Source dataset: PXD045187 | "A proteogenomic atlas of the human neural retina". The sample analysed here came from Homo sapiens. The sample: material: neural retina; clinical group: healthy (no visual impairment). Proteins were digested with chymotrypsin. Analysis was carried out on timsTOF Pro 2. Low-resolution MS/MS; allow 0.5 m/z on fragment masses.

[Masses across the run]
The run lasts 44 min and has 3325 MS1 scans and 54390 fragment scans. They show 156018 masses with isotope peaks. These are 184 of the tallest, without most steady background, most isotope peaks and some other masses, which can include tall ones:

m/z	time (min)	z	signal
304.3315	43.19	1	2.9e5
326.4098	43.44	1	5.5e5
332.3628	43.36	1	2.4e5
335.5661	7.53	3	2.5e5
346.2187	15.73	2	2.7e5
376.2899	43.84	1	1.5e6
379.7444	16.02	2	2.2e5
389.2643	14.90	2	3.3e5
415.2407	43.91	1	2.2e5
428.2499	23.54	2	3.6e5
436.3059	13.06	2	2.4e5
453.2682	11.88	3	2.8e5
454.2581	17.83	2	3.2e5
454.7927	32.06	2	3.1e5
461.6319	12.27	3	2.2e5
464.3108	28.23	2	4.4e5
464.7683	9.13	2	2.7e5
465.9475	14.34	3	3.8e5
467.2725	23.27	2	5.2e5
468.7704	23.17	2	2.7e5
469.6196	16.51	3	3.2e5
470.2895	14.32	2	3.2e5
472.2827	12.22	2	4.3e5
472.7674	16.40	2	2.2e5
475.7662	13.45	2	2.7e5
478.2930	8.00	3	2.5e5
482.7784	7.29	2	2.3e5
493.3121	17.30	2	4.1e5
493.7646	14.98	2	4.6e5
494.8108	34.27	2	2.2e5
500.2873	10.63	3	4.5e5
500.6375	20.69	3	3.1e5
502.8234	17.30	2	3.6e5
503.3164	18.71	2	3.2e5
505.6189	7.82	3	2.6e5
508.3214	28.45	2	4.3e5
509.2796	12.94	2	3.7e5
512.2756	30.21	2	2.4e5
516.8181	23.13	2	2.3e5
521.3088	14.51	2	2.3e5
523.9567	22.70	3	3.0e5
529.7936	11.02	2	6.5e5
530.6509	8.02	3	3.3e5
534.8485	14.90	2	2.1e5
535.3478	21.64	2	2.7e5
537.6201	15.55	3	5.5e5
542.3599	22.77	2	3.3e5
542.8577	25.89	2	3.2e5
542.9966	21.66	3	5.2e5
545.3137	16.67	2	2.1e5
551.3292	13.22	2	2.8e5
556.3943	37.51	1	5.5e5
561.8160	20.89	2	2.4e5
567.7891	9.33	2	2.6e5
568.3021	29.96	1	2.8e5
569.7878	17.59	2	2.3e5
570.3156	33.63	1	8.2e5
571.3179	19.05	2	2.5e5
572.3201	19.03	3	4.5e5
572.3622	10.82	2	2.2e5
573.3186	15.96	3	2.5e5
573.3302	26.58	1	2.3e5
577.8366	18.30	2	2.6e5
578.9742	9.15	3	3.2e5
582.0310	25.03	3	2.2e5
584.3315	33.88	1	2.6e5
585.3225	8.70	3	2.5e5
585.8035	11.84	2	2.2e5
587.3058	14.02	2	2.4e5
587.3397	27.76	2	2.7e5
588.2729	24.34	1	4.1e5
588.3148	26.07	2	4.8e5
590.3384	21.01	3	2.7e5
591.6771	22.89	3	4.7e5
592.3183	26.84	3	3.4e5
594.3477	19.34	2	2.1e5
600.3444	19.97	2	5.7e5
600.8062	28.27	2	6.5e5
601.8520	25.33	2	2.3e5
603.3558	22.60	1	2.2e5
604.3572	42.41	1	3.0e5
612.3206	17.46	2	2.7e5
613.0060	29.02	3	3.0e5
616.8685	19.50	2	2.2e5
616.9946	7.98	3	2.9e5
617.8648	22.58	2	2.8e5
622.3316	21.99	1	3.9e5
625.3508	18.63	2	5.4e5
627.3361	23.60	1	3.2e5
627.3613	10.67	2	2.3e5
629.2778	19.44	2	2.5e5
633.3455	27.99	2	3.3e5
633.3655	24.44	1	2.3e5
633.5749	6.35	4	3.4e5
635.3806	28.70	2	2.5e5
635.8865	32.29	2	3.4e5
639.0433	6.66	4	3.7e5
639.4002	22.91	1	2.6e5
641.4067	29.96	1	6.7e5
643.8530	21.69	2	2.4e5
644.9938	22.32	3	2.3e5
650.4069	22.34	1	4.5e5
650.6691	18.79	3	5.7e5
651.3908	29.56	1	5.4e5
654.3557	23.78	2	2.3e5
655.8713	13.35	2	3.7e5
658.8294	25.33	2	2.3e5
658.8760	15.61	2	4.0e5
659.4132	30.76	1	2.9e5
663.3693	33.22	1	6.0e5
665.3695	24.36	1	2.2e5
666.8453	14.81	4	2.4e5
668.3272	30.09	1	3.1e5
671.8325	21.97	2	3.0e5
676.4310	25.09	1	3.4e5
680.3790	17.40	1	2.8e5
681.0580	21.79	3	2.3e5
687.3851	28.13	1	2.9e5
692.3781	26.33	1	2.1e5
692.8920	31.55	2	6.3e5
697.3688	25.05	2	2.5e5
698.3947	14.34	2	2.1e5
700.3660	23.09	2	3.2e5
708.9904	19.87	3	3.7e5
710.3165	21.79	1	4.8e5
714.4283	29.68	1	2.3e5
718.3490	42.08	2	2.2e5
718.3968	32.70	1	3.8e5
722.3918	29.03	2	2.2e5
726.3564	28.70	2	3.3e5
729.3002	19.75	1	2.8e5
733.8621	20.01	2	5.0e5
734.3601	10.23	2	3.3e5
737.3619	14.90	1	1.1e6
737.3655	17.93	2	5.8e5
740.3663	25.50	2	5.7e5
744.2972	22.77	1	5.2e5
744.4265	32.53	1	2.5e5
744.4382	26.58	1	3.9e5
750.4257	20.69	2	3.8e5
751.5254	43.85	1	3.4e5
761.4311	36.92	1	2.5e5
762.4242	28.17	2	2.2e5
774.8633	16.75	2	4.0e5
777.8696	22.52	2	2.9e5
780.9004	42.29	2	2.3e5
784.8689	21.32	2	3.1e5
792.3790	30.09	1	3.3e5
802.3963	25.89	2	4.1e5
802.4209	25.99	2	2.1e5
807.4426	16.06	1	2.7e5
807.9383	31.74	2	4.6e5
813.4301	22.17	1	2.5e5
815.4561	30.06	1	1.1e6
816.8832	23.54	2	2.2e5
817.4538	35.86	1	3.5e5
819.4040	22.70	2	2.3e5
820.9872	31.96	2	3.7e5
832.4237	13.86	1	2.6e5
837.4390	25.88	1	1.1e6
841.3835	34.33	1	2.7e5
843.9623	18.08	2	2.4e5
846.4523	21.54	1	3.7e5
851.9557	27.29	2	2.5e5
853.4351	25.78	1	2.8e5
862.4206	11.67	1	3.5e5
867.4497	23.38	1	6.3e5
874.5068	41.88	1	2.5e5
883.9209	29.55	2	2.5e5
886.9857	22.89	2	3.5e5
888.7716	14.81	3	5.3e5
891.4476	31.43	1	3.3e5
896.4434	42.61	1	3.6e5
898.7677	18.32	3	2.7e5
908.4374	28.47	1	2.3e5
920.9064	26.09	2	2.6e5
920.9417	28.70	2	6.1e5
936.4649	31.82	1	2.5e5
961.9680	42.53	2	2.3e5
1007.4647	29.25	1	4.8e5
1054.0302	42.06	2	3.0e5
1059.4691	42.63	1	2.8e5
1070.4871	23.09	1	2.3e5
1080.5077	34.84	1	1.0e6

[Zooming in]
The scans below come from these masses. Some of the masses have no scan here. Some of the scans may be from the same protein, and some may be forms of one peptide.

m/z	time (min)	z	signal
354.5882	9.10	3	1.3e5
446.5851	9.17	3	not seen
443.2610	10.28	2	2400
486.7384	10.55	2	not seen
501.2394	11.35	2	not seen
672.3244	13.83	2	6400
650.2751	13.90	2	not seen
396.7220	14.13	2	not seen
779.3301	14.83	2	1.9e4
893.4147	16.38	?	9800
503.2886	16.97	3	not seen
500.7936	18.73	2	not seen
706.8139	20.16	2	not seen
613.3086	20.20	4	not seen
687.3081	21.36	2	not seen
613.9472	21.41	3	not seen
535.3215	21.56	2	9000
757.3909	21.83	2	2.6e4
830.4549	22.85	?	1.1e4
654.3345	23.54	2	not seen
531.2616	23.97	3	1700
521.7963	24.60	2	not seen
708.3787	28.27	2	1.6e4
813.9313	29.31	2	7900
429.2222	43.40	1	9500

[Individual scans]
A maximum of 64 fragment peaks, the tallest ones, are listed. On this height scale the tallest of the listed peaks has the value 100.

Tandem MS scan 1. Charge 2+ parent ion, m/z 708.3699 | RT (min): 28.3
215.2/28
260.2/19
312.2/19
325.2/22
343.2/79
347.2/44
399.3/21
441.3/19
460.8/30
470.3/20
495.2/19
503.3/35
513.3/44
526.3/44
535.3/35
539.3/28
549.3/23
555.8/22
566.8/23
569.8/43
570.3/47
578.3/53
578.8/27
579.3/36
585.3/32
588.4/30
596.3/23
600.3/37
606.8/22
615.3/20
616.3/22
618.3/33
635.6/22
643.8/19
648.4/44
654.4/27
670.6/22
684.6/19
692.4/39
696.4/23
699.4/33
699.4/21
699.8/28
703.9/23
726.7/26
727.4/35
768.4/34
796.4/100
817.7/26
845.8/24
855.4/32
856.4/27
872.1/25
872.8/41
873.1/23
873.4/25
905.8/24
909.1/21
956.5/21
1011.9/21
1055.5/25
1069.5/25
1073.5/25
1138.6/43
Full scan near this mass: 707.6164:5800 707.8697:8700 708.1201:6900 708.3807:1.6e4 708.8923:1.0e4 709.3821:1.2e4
Ion assignments: [(260.2, "y2 +LQ"), (347.2, "y3 +S"), (648.4, "y6 +STI"), (1073.5, "y10"), (215.2, "b2 +TL"), (343.2, "b3 +Q"), (539.3, "b5 +PV"), (654.4, "b6 +D"), (768.4, "b7 +N"), (855.4, "b8 +S"), (956.5, "b9 +T"), (1069.5, "b10 +I"), (1055.5, "y10-H2O"), (325.2, "b3-H2O"), (1138.6, "b11-H2O"), (699.4, "parent-H2O^2+")]
Top candidate: TLQPVDNSTISLQ
Estimated probability: 0.99
Other contenders: none in contention
Protein: Calponin-3 (CNN3, Q15417)

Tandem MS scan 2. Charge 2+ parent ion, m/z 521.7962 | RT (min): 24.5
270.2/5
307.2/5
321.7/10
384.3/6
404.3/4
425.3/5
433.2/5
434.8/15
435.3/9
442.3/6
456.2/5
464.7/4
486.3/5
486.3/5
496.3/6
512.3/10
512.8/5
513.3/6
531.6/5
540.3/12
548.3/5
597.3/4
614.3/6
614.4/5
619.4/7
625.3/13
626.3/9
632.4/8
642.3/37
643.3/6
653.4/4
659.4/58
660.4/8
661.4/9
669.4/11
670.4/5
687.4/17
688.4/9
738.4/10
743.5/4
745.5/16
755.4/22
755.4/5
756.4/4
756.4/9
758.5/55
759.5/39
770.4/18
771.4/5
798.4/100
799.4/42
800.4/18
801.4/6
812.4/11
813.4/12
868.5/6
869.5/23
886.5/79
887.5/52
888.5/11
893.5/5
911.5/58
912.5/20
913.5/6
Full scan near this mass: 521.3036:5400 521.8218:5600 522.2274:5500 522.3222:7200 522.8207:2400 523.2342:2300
Ion assignments: [(659.4, "y5"), (758.5, "y6 +V"), (886.5, "y7 +Q"), (384.3, "b4"), (540.3, "b5 +R"), (669.4, "b6 +E"), (798.4, "b7 +E"), (911.5, "b8 +L"), (642.3, "y5-NH3"), (868.5, "y7-H2O"), (869.5, "y7-NH3"), (893.5, "b8-H2O"), (770.4, "a7"), (512.8, "parent-H2O^2+"), (643.3, "y5-NH3 isotope"), (660.4, "y5 isotope"), (670.4, "b6 isotope"), (799.4, "b7 isotope"), (887.5, "y7 isotope"), (912.5, "b8 isotope")]
Top candidate: GVQVREELL
Estimated probability: 0.99
Other contenders: none in contention
Protein: Na(+)/H(+) exchange regulatory cofactor NHE-RF1 (NHERF1, O14745)

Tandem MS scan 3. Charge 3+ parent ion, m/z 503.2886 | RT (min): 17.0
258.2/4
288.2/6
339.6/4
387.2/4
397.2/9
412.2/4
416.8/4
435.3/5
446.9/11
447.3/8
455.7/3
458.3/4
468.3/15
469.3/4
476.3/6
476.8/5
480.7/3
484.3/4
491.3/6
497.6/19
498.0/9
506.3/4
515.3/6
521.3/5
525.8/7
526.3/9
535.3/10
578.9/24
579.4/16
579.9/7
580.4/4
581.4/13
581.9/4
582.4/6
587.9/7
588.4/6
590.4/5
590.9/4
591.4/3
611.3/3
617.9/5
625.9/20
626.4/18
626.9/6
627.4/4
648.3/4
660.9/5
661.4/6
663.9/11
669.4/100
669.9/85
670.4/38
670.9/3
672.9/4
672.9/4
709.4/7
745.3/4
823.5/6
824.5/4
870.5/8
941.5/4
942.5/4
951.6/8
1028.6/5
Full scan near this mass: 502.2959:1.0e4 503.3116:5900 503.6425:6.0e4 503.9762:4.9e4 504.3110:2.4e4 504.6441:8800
Ion assignments: [(397.2, "y3 +SKY"), (468.3, "y4 +A"), (581.4, "y5 +I"), (709.4, "y6 +K"), (823.5, "y7 +N"), (951.6, "y8 +K"), (476.3, "y8^2+"), (525.8, "y9^2+ +V"), (590.4, "y10^2+ +E"), (625.9, "y11^2+ +A"), (669.4, "y12^2+ +S"), (446.9, "y12^3+"), (258.2, "b3 +GLS"), (458.3, "b5 +AE"), (663.9, "b13^2+"), (497.6, "parent-H2O^3+"), (469.3, "y4 isotope")]
Top candidate: GLSAEVKNKIASKY
Estimated probability: 0.99
Other contenders: none in contention
Protein: Calponin-3 (CNN3, Q15417)

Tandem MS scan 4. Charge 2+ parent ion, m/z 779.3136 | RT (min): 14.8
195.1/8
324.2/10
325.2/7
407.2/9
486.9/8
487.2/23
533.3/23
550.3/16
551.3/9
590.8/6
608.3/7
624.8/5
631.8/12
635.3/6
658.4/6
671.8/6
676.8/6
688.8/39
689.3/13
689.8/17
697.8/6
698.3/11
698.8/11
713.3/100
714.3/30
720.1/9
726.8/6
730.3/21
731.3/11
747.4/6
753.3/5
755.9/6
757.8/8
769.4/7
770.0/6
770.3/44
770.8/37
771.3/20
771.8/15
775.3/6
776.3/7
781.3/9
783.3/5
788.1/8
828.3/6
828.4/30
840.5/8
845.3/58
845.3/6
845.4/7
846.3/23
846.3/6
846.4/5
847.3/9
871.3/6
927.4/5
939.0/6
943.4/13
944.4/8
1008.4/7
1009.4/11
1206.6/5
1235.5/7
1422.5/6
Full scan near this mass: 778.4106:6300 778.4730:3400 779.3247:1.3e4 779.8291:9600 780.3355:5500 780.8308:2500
Ion assignments: [(550.3, "y4"), (713.3, "y5 +Y"), (828.4, "y6 +D"), (943.4, "y7 +D"), (195.1, "b2 +HG"), (324.2, "b3 +E"), (487.2, "b4 +Y"), (730.3, "b6 +QD"), (845.3, "b7 +D"), (1008.4, "b8 +Y"), (688.8, "b11^2+ +PRD"), (533.3, "y4-NH3"), (770.3, "parent-H2O^2+"), (714.3, "y5 isotope"), (731.3, "b6 isotope"), (944.4, "y7 isotope")]
Top candidate: HGEYQDDYPRDY
Estimated probability: 0.99
Other contenders: none in contention
Protein: Calponin-3 (CNN3, Q15417)

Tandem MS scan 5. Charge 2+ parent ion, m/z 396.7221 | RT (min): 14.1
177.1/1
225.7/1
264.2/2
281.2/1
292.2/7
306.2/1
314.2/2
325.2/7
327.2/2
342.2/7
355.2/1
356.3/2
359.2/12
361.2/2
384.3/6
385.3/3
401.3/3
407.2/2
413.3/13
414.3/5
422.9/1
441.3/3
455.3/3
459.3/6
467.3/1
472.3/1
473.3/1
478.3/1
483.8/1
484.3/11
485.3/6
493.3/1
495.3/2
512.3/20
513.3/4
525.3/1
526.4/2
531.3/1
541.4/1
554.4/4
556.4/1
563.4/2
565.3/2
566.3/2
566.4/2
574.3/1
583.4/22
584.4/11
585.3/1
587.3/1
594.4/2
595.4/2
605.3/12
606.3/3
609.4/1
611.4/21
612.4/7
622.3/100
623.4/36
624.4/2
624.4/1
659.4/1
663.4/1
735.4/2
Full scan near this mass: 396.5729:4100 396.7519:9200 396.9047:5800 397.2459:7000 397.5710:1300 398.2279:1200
Ion assignments: [(622.3, "y5"), (384.3, "b4"), (512.3, "b5 +Q"), (611.4, "b6 +V"), (605.3, "y5-NH3"), (356.3, "a4"), (484.3, "a5"), (583.4, "a6"), (513.3, "b5 isotope"), (606.3, "y5-NH3 isotope"), (612.4, "b6 isotope"), (623.4, "y5 isotope")]
Top candidate: GLGRQVY
Estimated probability: 0.99
Other contenders: none in contention
Protein: Calponin-3 (CNN3, Q15417)

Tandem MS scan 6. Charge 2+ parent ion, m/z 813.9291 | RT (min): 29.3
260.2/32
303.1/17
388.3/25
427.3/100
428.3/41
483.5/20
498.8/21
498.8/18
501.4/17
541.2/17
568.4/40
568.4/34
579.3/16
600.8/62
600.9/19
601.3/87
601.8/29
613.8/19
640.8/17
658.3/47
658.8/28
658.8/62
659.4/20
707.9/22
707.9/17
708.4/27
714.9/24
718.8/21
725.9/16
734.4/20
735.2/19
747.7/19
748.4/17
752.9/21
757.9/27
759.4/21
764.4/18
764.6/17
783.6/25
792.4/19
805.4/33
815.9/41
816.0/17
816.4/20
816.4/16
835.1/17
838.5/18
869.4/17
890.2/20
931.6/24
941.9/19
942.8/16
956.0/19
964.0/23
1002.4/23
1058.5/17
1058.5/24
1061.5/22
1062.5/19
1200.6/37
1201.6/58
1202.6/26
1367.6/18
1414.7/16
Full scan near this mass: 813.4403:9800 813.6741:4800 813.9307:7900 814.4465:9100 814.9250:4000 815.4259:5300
Ion assignments: [(260.2, "y2 +KL"), (388.3, "y3 +Q"), (501.4, "y4 +L"), (1200.6, "y10"), (600.8, "y10^2+"), (658.3, "y11^2+ +D"), (1414.7, "y12 +V"), (707.9, "y12^2+"), (427.3, "b4"), (869.4, "b8"), (1367.6, "b12"), (483.5, "y4-H2O")]
Top candidate: LVVDPETDEQLQKL
Estimated probability: 0.99
Other contenders: none in contention
Protein: Na(+)/H(+) exchange regulatory cofactor NHE-RF1 (NHERF1, O14745)

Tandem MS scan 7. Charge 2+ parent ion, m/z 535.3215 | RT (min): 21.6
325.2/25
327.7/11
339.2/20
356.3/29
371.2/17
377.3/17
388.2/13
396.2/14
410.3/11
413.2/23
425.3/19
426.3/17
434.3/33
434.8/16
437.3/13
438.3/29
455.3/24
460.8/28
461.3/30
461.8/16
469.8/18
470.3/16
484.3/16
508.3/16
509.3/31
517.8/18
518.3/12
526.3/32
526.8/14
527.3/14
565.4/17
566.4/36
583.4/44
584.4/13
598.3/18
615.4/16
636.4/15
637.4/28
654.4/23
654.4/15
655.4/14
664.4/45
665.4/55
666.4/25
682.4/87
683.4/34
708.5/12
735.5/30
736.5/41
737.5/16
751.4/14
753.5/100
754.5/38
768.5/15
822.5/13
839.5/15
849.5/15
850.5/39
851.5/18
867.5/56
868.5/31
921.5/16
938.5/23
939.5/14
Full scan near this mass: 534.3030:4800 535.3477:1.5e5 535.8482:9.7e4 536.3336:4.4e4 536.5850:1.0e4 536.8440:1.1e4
Ion assignments: [(388.2, "y4"), (615.4, "y7 +AGV"), (356.3, "b3 +QKV"), (455.3, "b4 +V"), (583.4, "b6 +AG"), (682.4, "b7 +V"), (753.5, "b8 +A"), (867.5, "b9 +N"), (434.3, "b9^2+"), (938.5, "b10 +A"), (371.2, "y4-NH3"), (598.3, "y7-NH3"), (339.2, "b3-NH3"), (437.3, "b4-H2O"), (438.3, "b4-NH3"), (508.3, "b5-H2O"), (509.3, "b5-NH3"), (565.4, "b6-H2O"), (566.4, "b6-NH3"), (664.4, "b7-H2O"), (665.4, "b7-NH3"), (735.5, "b8-H2O"), (736.5, "b8-NH3"), (849.5, "b9-H2O"), (921.5, "b10-NH3"), (584.4, "b6 isotope"), (666.4, "b7-NH3 isotope"), (683.4, "b7 isotope"), (737.5, "b8-NH3 isotope"), (754.5, "b8 isotope"), (868.5, "b9 isotope"), (939.5, "b10 isotope")]
Top candidate: QKVVAGVANAL
Estimated probability: 0.99
Other contenders: none in contention
Protein: Hemoglobin subunit beta (HBB, P68871) (or a close relative)

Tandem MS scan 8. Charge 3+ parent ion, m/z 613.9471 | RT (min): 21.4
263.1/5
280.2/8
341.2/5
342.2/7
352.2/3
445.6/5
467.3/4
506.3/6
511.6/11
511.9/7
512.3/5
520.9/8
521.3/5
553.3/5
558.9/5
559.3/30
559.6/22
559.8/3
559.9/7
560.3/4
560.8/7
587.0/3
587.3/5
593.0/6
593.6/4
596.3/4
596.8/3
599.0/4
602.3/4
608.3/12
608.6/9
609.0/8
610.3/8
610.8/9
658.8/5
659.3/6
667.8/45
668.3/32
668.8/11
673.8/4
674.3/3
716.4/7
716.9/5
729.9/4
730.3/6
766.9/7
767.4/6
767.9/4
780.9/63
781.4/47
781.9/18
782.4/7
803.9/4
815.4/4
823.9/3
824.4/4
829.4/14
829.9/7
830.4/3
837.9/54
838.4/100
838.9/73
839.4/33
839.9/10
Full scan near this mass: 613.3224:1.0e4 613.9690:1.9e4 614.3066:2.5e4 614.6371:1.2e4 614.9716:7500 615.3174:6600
Ion assignments: [(280.2, "y2 +NF"), (506.3, "y4 +PE"), (467.3, "b4"), (610.3, "b10^2+"), (667.8, "b11^2+ +D"), (780.9, "b13^2+ +PE"), (838.4, "b14^2+ +N"), (559.3, "b14^3+"), (608.3, "parent-H2O^3+")]
Top candidate: SELHC(cam)DKLHVDPENF
Estimated probability: 0.99
Other contenders: none in contention
Protein: Hemoglobin subunit beta (HBB, P68871) (or a close relative)

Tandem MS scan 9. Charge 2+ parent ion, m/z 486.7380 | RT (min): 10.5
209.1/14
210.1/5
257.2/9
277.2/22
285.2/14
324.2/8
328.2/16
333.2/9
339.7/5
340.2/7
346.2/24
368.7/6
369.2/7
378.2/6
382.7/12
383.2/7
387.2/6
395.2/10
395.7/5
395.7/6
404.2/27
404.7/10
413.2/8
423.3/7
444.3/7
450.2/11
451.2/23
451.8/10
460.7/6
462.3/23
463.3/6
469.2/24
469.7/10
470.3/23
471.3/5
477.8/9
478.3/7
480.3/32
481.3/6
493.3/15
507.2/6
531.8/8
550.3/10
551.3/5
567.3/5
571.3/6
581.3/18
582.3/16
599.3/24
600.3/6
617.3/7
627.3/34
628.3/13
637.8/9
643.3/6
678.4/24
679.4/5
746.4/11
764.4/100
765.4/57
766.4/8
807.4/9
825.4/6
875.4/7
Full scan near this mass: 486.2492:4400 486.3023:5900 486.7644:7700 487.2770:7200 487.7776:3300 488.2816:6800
Ion assignments: [(423.3, "y3 +KEF"), (480.3, "y4 +G"), (627.3, "y5 +F"), (764.4, "y6 +H"), (382.7, "y6^2+"), (451.2, "y7^2+ +H"), (209.1, "b2 +AH"), (346.2, "b3 +H"), (493.3, "b4 +F"), (550.3, "b5 +G"), (678.4, "b6 +K"), (807.4, "b7 +E"), (404.2, "b7^2+"), (277.2, "y2-H2O"), (462.3, "y4-H2O"), (746.4, "y6-H2O"), (328.2, "b3-H2O"), (477.8, "parent-H2O^2+"), (481.3, "y4 isotope"), (628.3, "y5 isotope"), (679.4, "b6 isotope"), (765.4, "y6 isotope")]
Top candidate: AHHFGKEF
Estimated probability: 0.99
Other contenders: none in contention
Protein: Hemoglobin subunit beta (HBB, P68871) (or a close relative)

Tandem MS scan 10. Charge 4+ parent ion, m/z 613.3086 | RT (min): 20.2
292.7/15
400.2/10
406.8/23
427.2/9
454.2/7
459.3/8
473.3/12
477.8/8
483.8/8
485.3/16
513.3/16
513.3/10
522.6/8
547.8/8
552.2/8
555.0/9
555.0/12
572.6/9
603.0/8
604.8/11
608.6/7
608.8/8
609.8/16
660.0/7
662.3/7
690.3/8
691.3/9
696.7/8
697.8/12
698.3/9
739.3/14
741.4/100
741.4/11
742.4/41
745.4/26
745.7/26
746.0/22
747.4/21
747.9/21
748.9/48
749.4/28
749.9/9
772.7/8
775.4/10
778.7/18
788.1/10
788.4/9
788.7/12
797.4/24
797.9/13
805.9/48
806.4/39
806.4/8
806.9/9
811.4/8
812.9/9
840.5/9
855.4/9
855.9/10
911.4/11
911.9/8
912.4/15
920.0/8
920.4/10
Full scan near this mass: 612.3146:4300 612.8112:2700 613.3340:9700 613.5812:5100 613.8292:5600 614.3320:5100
Ion assignments: [(473.3, "y4"), (748.9, "y13^2+"), (855.4, "y15^2+ +VN"), (920.0, "y16^2+ +E"), (400.2, "b4"), (513.3, "b5 +L"), (741.4, "b7 +VE"), (477.8, "b9^2+ +VN"), (805.9, "y14^2+ or b15^2+"), (840.5, "y7 or b8")]
Top candidate: AGDRLVEVNGENVEKETHQQVV
Estimated probability: 0.99
Other contenders: none in contention
Protein: Na(+)/H(+) exchange regulatory cofactor NHE-RF1 (NHERF1, O14745)

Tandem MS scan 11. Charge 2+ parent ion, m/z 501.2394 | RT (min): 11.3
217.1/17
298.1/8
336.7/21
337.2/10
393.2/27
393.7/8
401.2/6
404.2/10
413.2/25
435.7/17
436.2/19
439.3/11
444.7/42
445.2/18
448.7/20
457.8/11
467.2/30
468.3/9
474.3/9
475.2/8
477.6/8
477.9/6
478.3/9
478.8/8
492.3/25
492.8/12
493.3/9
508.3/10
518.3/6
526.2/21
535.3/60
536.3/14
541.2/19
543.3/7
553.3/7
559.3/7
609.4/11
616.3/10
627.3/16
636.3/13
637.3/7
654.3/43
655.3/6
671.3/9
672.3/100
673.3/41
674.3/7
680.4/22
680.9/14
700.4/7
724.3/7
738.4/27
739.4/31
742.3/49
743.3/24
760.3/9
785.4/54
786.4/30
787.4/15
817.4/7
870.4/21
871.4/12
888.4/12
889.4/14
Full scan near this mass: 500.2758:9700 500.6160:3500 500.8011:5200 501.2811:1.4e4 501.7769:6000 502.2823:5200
Ion assignments: [(535.3, "y4"), (672.3, "y5 +H"), (336.7, "y5^2+"), (785.4, "y6 +L"), (393.2, "y6^2+"), (457.8, "y7^2+ +E"), (217.1, "b2 +SE"), (467.2, "b4 +LH"), (627.3, "b5 +C(cam)"), (742.3, "b6 +D"), (870.4, "b7 +K"), (518.3, "y4-NH3"), (724.3, "b6-H2O"), (439.3, "a4"), (492.3, "parent-H2O^2+"), (468.3, "b4 isotope"), (536.3, "y4 isotope"), (673.3, "y5 isotope"), (743.3, "b6 isotope"), (786.4, "y6 isotope"), (871.4, "b7 isotope")]
Top candidate: SELHC(cam)DKL
Estimated probability: 0.99
Other contenders: none in contention
Protein: Hemoglobin subunit beta (HBB, P68871) (or a close relative)

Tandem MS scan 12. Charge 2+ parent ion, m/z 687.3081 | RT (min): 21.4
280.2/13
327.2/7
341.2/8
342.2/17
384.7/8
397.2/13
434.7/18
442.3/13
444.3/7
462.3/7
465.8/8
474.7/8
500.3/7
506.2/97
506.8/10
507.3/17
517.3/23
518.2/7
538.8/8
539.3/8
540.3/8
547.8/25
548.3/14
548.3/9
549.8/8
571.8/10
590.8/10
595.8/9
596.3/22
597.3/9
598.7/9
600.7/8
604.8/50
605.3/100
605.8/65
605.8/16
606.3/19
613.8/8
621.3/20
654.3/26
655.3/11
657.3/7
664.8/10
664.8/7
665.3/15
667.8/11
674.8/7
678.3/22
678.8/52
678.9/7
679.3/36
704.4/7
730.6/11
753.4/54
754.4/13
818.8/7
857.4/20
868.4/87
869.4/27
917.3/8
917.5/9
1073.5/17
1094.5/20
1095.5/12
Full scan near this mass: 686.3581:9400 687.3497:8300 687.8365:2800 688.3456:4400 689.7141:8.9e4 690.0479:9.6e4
Against scan 8, this peptide measures about 466.22 Da lighter. The peaks in common include scan 8's y2 and y4. Moved by the same mass, divided by the ion's charge: that scan's b14^2+ to 604.8 (b10^2+ here).
Ion assignments: [(280.2, "y2 +NF"), (506.2, "y4 +PE"), (621.3, "y5 +D"), (857.4, "y7 +HV"), (549.8, "y9^2+ +KL"), (517.3, "b4"), (654.3, "b5 +H"), (753.4, "b6 +V"), (868.4, "b7 +D"), (1094.5, "b9 +PE"), (604.8, "b10^2+ +N"), (500.3, "b4-NH3"), (678.3, "parent-H2O^2+"), (518.2, "b4 isotope"), (655.3, "b5 isotope"), (754.4, "b6 isotope"), (869.4, "b7 isotope"), (1095.5, "b9 isotope")]
Top candidate: C(cam)DKLHVDPENF
Estimated probability: 0.99
Other contenders: none in contention
Protein: Hemoglobin subunit beta (HBB, P68871) (or a close relative)

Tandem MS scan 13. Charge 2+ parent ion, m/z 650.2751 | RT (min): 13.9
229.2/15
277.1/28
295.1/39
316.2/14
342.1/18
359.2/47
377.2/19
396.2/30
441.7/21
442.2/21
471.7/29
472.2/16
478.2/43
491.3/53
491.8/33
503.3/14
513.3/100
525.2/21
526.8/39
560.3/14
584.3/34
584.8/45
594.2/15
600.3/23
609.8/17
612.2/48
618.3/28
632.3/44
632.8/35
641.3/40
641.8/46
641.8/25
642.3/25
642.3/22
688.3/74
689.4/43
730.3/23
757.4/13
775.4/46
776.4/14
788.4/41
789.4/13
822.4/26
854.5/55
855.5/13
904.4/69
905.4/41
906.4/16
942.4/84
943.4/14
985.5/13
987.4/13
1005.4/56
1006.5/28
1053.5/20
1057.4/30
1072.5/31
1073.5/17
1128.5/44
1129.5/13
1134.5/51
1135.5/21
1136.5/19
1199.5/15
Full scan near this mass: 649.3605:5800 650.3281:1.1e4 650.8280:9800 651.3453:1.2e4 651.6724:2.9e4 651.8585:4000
Ion assignments: no ion series assigned
Top candidate: unknown

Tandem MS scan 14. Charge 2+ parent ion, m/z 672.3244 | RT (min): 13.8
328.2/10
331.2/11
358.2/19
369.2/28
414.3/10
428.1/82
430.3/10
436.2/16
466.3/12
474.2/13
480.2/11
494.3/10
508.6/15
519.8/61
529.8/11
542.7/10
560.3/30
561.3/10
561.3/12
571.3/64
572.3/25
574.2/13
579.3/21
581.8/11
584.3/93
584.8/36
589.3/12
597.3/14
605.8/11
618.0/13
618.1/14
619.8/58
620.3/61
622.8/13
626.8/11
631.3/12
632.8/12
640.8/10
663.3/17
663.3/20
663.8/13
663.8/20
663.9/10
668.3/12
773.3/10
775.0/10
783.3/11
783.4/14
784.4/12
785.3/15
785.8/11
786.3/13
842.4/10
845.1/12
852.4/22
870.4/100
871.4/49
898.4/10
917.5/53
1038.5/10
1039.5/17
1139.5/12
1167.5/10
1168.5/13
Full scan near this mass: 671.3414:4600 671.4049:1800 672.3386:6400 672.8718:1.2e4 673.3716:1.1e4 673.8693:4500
Ion assignments: [(474.2, "y5"), (773.3, "y8 +PDS"), (571.3, "b5"), (668.3, "b6 +P"), (783.4, "b7 +D"), (870.4, "b8 +S"), (1038.5, "b10 +PA"), (519.8, "b10^2+"), (1167.5, "b11 +E"), (584.3, "b11^2+"), (619.8, "b12^2+ +A"), (852.4, "b8-H2O"), (663.3, "parent-H2O^2+"), (572.3, "b5 isotope"), (871.4, "b8 isotope")]
Top candidate: IRSVDPDSPAEAS
Estimated probability: 0.99
Other contenders: none in contention
Protein: Na(+)/H(+) exchange regulatory cofactor NHE-RF1 (NHERF1, O14745)

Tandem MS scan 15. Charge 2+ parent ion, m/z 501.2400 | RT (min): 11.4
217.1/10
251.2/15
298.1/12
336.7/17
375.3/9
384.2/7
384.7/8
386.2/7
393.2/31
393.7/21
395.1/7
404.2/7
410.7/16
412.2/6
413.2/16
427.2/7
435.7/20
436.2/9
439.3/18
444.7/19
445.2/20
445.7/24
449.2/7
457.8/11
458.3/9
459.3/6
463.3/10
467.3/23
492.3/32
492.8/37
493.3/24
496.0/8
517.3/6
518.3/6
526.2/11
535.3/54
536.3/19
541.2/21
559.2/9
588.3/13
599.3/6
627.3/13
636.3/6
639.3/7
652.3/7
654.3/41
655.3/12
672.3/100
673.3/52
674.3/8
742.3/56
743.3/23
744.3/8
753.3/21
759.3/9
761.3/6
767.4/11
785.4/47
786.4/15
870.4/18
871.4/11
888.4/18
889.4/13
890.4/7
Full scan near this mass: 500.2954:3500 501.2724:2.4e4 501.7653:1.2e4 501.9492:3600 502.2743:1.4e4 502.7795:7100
The same precursor as scan 11 and at about the same time. Recurring here: scan 11's b6, b7, y4, y5, y5^2+, y6, y6^2+ and y7^2+.
Ion assignments: [(375.3, "y3 +DKL"), (535.3, "y4 +C(cam)"), (672.3, "y5 +H"), (336.7, "y5^2+"), (785.4, "y6 +L"), (393.2, "y6^2+"), (457.8, "y7^2+ +E"), (217.1, "b2 +SE"), (467.3, "b4 +LH"), (627.3, "b5 +C(cam)"), (742.3, "b6 +D"), (870.4, "b7 +K"), (517.3, "y4-H2O"), (767.4, "y6-H2O"), (384.2, "y6-H2O^2+"), (449.2, "b4-H2O"), (439.3, "a4"), (599.3, "a5"), (492.3, "parent-H2O^2+"), (536.3, "y4 isotope"), (673.3, "y5 isotope"), (743.3, "b6 isotope"), (786.4, "y6 isotope"), (871.4, "b7 isotope")]
Top candidate: SELHC(cam)DKL
Estimated probability: 0.99
Other contenders: none in contention
Protein: Hemoglobin subunit beta (HBB, P68871) (or a close relative)

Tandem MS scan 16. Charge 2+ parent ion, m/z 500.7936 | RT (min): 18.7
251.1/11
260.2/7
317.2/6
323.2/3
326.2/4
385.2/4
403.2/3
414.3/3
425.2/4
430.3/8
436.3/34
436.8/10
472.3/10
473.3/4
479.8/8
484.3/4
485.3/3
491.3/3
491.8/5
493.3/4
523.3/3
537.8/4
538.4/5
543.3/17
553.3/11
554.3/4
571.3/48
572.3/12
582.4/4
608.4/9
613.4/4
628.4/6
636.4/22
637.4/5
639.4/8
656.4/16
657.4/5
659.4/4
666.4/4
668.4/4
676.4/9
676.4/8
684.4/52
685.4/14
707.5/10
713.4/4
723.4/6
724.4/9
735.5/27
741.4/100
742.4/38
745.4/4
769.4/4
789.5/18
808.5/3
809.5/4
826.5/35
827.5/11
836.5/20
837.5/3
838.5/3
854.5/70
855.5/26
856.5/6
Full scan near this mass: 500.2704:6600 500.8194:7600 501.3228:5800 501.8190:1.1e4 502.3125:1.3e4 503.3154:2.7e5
Ion assignments: [(260.2, "y2 +LQ"), (317.2, "y3 +G"), (430.3, "y4 +I"), (385.2, "b4"), (472.3, "b5 +S"), (571.3, "b6 +V"), (684.4, "b7 +I"), (741.4, "b8 +G"), (854.5, "b9 +L"), (553.3, "b6-H2O"), (666.4, "b7-H2O"), (723.4, "b8-H2O"), (724.4, "b8-NH3"), (836.5, "b9-H2O"), (543.3, "a6"), (656.4, "a7"), (713.4, "a8"), (473.3, "b5 isotope"), (572.3, "b6 isotope"), (685.4, "b7 isotope"), (742.4, "b8 isotope")]
Top candidate: KAGQSVIGLQ
Estimated probability: 0.98
Other contenders: none in contention
Protein: Calponin-3 (CNN3, Q15417)

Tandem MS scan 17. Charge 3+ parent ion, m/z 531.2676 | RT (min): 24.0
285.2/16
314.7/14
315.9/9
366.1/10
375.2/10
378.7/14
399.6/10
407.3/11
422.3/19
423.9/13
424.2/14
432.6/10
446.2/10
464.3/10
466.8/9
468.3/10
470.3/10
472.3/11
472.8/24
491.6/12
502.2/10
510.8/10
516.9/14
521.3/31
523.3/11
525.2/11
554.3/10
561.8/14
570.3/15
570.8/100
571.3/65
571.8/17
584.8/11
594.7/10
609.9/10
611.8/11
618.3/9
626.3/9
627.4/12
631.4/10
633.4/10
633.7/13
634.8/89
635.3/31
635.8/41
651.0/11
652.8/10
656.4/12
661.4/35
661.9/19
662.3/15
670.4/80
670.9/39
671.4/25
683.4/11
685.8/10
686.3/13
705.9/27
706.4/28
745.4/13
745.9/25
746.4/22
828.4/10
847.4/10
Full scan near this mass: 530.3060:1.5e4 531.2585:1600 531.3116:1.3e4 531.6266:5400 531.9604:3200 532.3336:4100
Ion assignments: [(745.4, "y7"), (285.2, "b2 +HF"), (470.3, "b4 +GK"), (746.4, "b6 +EF"), (847.4, "b7 +T"), (424.2, "b7^2+"), (472.8, "b8^2+ +P"), (521.3, "b9^2+ +P"), (570.8, "b10^2+ +V"), (634.8, "b11^2+ +Q"), (670.4, "b12^2+ +A"), (705.9, "b13^2+ +A"), (661.4, "b12-H2O^2+")]
Top candidate: HFGKEFTPPVQAAY
Estimated probability: 0.99
Other contenders: none in contention
Protein: Hemoglobin subunit beta (HBB, P68871) (or a close relative)

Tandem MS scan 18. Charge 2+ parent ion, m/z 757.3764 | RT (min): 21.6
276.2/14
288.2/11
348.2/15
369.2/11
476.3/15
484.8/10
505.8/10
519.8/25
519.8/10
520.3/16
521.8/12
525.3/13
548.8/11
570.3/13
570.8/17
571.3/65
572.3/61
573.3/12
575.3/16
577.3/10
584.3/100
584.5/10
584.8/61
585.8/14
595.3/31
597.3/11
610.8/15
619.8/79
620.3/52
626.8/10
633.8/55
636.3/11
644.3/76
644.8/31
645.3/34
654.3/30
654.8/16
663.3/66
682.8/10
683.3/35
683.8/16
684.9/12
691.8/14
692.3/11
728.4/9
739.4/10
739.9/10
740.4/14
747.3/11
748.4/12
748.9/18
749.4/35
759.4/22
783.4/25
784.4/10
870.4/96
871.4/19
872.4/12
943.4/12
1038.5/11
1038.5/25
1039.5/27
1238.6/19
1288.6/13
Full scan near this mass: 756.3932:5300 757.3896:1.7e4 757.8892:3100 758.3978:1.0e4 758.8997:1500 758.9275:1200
Against scan 14, this peptide measures about 170.10 Da heavier. Recurring here: scan 14's b5, b7, b8, b10, b10^2+, b11^2+ and b12^2+. Moved by the same mass: scan 14's y5 to 644.3 (y7 here), y8 to 943.4 (y10 here).
Ion assignments: [(276.2, "y3 +SGL"), (476.3, "y5 +EA"), (644.3, "y7 +PA"), (943.4, "y10 +PDS"), (571.3, "b5"), (783.4, "b7 +PD"), (870.4, "b8 +S"), (1038.5, "b10 +PA"), (519.8, "b10^2+"), (584.3, "b11^2+ +E"), (1238.6, "b12 +A"), (619.8, "b12^2+"), (663.3, "b13^2+ +S"), (691.8, "b14^2+ or y14-H2O^2+"), (748.4, "parent-H2O^2+"), (784.4, "b7 isotope"), (871.4, "b8 isotope")]
Top candidate: IRSVDPDSPAEASGL
Estimated probability: 0.99
Other contenders: none in contention
Protein: Na(+)/H(+) exchange regulatory cofactor NHE-RF1 (NHERF1, O14745)

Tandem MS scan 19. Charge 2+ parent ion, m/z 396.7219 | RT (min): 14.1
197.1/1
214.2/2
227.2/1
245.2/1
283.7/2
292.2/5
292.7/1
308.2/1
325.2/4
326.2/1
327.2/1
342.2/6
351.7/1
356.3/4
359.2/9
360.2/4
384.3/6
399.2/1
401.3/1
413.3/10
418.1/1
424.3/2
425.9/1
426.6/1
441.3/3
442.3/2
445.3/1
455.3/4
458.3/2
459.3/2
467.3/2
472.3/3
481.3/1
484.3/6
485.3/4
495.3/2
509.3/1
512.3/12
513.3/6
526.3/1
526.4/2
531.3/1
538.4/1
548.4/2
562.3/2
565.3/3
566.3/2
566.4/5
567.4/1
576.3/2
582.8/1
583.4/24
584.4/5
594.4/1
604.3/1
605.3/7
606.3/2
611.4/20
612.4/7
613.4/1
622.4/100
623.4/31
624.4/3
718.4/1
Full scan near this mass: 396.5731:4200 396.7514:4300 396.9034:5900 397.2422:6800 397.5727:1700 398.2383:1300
The same precursor as scan 5 and at about the same time. Shared peaks include that scan's b4, b5, b6 and y5.
Ion assignments: [(565.3, "y4"), (622.4, "y5 +G"), (384.3, "b4"), (512.3, "b5 +Q"), (611.4, "b6 +V"), (548.4, "y4-NH3"), (605.3, "y5-NH3"), (356.3, "a4"), (484.3, "a5"), (583.4, "a6"), (606.3, "y5-NH3 isotope"), (612.4, "b6 isotope"), (623.4, "y5 isotope")]
Top candidate: GLGRQVY
Estimated probability: 0.99
Other contenders: none in contention
Protein: Calponin-3 (CNN3, Q15417)

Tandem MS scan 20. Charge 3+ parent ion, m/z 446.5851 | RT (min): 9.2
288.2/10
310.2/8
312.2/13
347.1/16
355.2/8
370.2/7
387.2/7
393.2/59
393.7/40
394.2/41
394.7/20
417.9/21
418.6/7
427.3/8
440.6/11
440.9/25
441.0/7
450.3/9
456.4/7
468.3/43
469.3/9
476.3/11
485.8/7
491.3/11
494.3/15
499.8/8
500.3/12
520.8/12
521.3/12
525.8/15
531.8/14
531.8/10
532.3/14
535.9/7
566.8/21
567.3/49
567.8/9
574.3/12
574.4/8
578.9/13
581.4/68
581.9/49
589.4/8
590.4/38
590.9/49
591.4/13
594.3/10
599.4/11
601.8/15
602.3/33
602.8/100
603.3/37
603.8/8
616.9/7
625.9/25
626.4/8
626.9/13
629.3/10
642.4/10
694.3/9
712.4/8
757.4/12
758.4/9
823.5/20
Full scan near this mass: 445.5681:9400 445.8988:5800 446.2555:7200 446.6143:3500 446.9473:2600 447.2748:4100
Compared with scan 3, this peptide measures about 170.11 Da lighter. Recurring here: that scan's y4, y5, y7, y8^2+, y9^2+, y10^2+ and y11^2+. Moved by the same mass, divided by the ion's charge: that scan's b5 to 288.2 (b3 here), b13^2+ to 578.9 (b11^2+ here).
Ion assignments: [(310.2, "y2 +KY"), (468.3, "y4 +AS"), (581.4, "y5 +I"), (355.2, "y6^2+ +K"), (823.5, "y7 +N"), (476.3, "y8^2+ +K"), (525.8, "y9^2+ +V"), (590.4, "y10^2+ +E"), (625.9, "y11^2+ +A"), (288.2, "b3 +SAE"), (387.2, "b4 +V"), (629.3, "b6 +KN"), (757.4, "b7 +K"), (578.9, "b11^2+"), (450.3, "y4-H2O"), (616.9, "y11-H2O^2+"), (440.9, "parent-H2O^3+"), (469.3, "y4 isotope")]
Top candidate: SAEVKNKIASKY
Estimated probability: 0.99
Other contenders: none in contention
Protein: Calponin-3 (CNN3, Q15417)

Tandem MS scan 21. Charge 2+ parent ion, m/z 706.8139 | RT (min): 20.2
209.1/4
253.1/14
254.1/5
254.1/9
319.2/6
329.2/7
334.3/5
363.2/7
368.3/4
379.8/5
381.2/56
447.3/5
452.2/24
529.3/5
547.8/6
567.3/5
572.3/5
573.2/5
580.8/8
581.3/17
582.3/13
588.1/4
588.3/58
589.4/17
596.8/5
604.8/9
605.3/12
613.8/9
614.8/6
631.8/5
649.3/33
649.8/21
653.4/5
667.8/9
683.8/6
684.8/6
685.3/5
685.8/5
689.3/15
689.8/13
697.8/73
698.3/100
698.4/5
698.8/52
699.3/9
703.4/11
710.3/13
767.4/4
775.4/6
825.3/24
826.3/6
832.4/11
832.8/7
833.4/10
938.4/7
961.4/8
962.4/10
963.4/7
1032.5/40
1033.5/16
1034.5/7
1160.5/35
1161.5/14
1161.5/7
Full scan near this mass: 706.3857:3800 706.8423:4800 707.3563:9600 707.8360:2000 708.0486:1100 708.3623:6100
Ion assignments: [(319.2, "y2 +NW"), (588.3, "y4 +LR"), (703.4, "y5 +D"), (832.4, "y6 +E"), (961.4, "y7 +E"), (1032.5, "y8 +A"), (1160.5, "y9 +Q"), (580.8, "y9^2+"), (649.3, "y10^2+ +H"), (253.1, "b2 +DH"), (381.2, "b3 +Q"), (452.2, "b4 +A"), (581.3, "b5 +E"), (710.3, "b6 +E"), (825.3, "b7 +D"), (938.4, "b8 +L"), (604.8, "b10^2+ +RN"), (685.3, "y5-H2O"), (363.2, "b3-H2O"), (697.8, "parent-H2O^2+"), (589.4, "y4 isotope"), (826.3, "b7 isotope"), (1033.5, "y8 isotope"), (1161.5, "y9 isotope")]
Top candidate: DHQAEEDLRNW
Estimated probability: 0.99
Other contenders: none in contention
Protein: Calponin-3 (CNN3, Q15417)

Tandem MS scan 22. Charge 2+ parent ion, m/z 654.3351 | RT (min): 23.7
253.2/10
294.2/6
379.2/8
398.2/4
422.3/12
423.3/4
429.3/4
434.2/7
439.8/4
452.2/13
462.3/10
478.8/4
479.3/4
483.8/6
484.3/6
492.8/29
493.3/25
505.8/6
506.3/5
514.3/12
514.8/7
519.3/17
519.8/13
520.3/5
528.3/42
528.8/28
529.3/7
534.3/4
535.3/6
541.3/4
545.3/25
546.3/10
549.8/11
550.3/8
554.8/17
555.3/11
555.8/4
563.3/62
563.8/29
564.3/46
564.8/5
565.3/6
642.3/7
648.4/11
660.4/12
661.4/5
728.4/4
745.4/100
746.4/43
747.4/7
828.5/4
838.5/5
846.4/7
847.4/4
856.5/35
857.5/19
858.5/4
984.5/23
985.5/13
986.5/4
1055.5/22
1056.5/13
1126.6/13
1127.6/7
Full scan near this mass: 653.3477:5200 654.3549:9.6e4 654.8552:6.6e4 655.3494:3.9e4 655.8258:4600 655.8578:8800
Relative to scan 17, this peptide measures about 284.13 Da lighter. Shared peaks include scan 17's y7. Shifted by that mass, divided by the ion's charge: that scan's b6 to 462.3 (b4 here), b7 to 563.3 (b5 here), b11^2+ to 492.8 (b9^2+ here), b12^2+ to 528.3 (b10^2+ here), b13^2+ to 563.8 (b11^2+ here).
Ion assignments: [(253.2, "y2 +AY"), (452.2, "y4 +QA"), (648.4, "y6 +PV"), (745.4, "y7 +P"), (846.4, "y8 +T"), (462.3, "b4"), (563.3, "b5 +T"), (660.4, "b6 +P"), (856.5, "b8 +PV"), (984.5, "b9 +Q"), (492.8, "b9^2+"), (1055.5, "b10 +A"), (528.3, "b10^2+"), (1126.6, "b11 +A"), (563.8, "b11^2+"), (534.3, "y5-NH3"), (728.4, "y7-NH3"), (545.3, "b5-H2O"), (642.3, "b6-H2O"), (838.5, "b8-H2O"), (535.3, "a5"), (661.4, "b6 isotope"), (746.4, "y7 isotope"), (847.4, "y8 isotope"), (857.5, "b8 isotope"), (985.5, "b9 isotope"), (1056.5, "b10 isotope"), (1127.6, "b11 isotope")]
Top candidate: GKEFTPPVQAAY
Estimated probability: 0.99
Other contenders: none in contention
Protein: Hemoglobin subunit beta (HBB, P68871) (or a close relative)

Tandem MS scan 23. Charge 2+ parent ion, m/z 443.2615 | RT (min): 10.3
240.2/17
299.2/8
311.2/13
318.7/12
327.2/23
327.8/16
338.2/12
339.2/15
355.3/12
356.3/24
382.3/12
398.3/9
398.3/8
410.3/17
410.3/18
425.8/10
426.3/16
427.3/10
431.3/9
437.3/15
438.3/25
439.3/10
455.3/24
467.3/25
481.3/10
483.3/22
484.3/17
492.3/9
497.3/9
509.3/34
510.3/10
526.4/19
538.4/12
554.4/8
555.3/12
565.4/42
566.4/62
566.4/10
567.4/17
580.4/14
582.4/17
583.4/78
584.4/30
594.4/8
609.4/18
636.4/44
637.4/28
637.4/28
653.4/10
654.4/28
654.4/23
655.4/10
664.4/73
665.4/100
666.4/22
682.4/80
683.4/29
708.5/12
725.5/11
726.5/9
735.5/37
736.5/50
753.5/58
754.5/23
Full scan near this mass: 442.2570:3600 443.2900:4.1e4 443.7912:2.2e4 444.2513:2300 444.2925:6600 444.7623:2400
Against scan 7, this peptide measures about 184.12 Da lighter. Shared peaks include scan 7's b3, b4, b6, b7 and b8. Moved by the same mass: scan 7's y7 to 431.3 (y5 here).
Ion assignments: [(431.3, "y5"), (356.3, "b3 +QKV"), (455.3, "b4 +V"), (526.4, "b5 +A"), (583.4, "b6 +G"), (682.4, "b7 +V"), (753.5, "b8 +A"), (240.2, "b2-NH3"), (338.2, "b3-H2O"), (339.2, "b3-NH3"), (437.3, "b4-H2O"), (438.3, "b4-NH3"), (509.3, "b5-NH3"), (565.4, "b6-H2O"), (566.4, "b6-NH3"), (664.4, "b7-H2O"), (665.4, "b7-NH3"), (735.5, "b8-H2O"), (736.5, "b8-NH3"), (439.3, "b4-NH3 isotope"), (510.3, "b5-NH3 isotope"), (584.4, "b6 isotope"), (666.4, "b7-NH3 isotope"), (683.4, "b7 isotope"), (754.5, "b8 isotope")]
Top candidate: QKVVAGVAN
Estimated probability: 0.99
Other contenders: none in contention
Protein: Hemoglobin subunit beta (HBB, P68871) (or a close relative)

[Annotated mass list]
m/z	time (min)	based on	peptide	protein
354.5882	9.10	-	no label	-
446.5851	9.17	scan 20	SAEVKNKIASKY	CNN3
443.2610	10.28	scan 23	QKVVAGVAN	HBB (or a close relative)
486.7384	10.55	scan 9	AHHFGKEF	HBB (or a close relative)
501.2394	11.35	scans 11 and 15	SELHC(cam)DKL	HBB (or a close relative)
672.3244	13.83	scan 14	IRSVDPDSPAEAS	NHERF1
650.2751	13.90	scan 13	no label	-
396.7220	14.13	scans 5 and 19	GLGRQVY	CNN3
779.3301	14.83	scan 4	HGEYQDDYPRDY	CNN3
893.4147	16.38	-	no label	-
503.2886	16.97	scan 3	GLSAEVKNKIASKY	CNN3
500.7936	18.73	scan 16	KAGQSVIGLQ	CNN3
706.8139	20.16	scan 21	DHQAEEDLRNW	CNN3
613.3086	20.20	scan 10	AGDRLVEVNGENVEKETHQQVV	NHERF1
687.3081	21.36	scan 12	C(cam)DKLHVDPENF	HBB (or a close relative)
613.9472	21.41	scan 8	SELHC(cam)DKLHVDPENF	HBB (or a close relative)
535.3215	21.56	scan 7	QKVVAGVANAL	HBB (or a close relative)
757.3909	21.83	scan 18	IRSVDPDSPAEASGL	NHERF1
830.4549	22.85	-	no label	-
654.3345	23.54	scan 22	GKEFTPPVQAAY	HBB (or a close relative)
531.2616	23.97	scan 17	HFGKEFTPPVQAAY	HBB (or a close relative)
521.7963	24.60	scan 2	GVQVREELL	NHERF1
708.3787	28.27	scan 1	TLQPVDNSTISLQ	CNN3
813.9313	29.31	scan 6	LVVDPETDEQLQKL	NHERF1
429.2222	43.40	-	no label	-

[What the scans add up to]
- Scans 1, 3, 4, 5, 16, 19, 20 and 21: 7 peptides of Calponin-3 (CNN3, Q15417). These scans cover residues 11-35, 158-167, 234-246, 262-268 and 309-320 of its 329 residues.
- Scans 2, 6, 10, 14 and 18: 5 peptides of Na(+)/H(+) exchange regulatory cofactor NHE-RF1 (NHERF1, O14745). These scans cover residues 55-76, 89-111 and 179-193 of its 358 residues.
- Scans 7, 8, 9, 11, 12, 15, 17, 22 and 23: 8 peptides of Hemoglobin subunit beta (HBB, P68871). These scans cover residues 90-104 and 116-142 of its 147 residues. 5 of the peptides could also come from a close relative.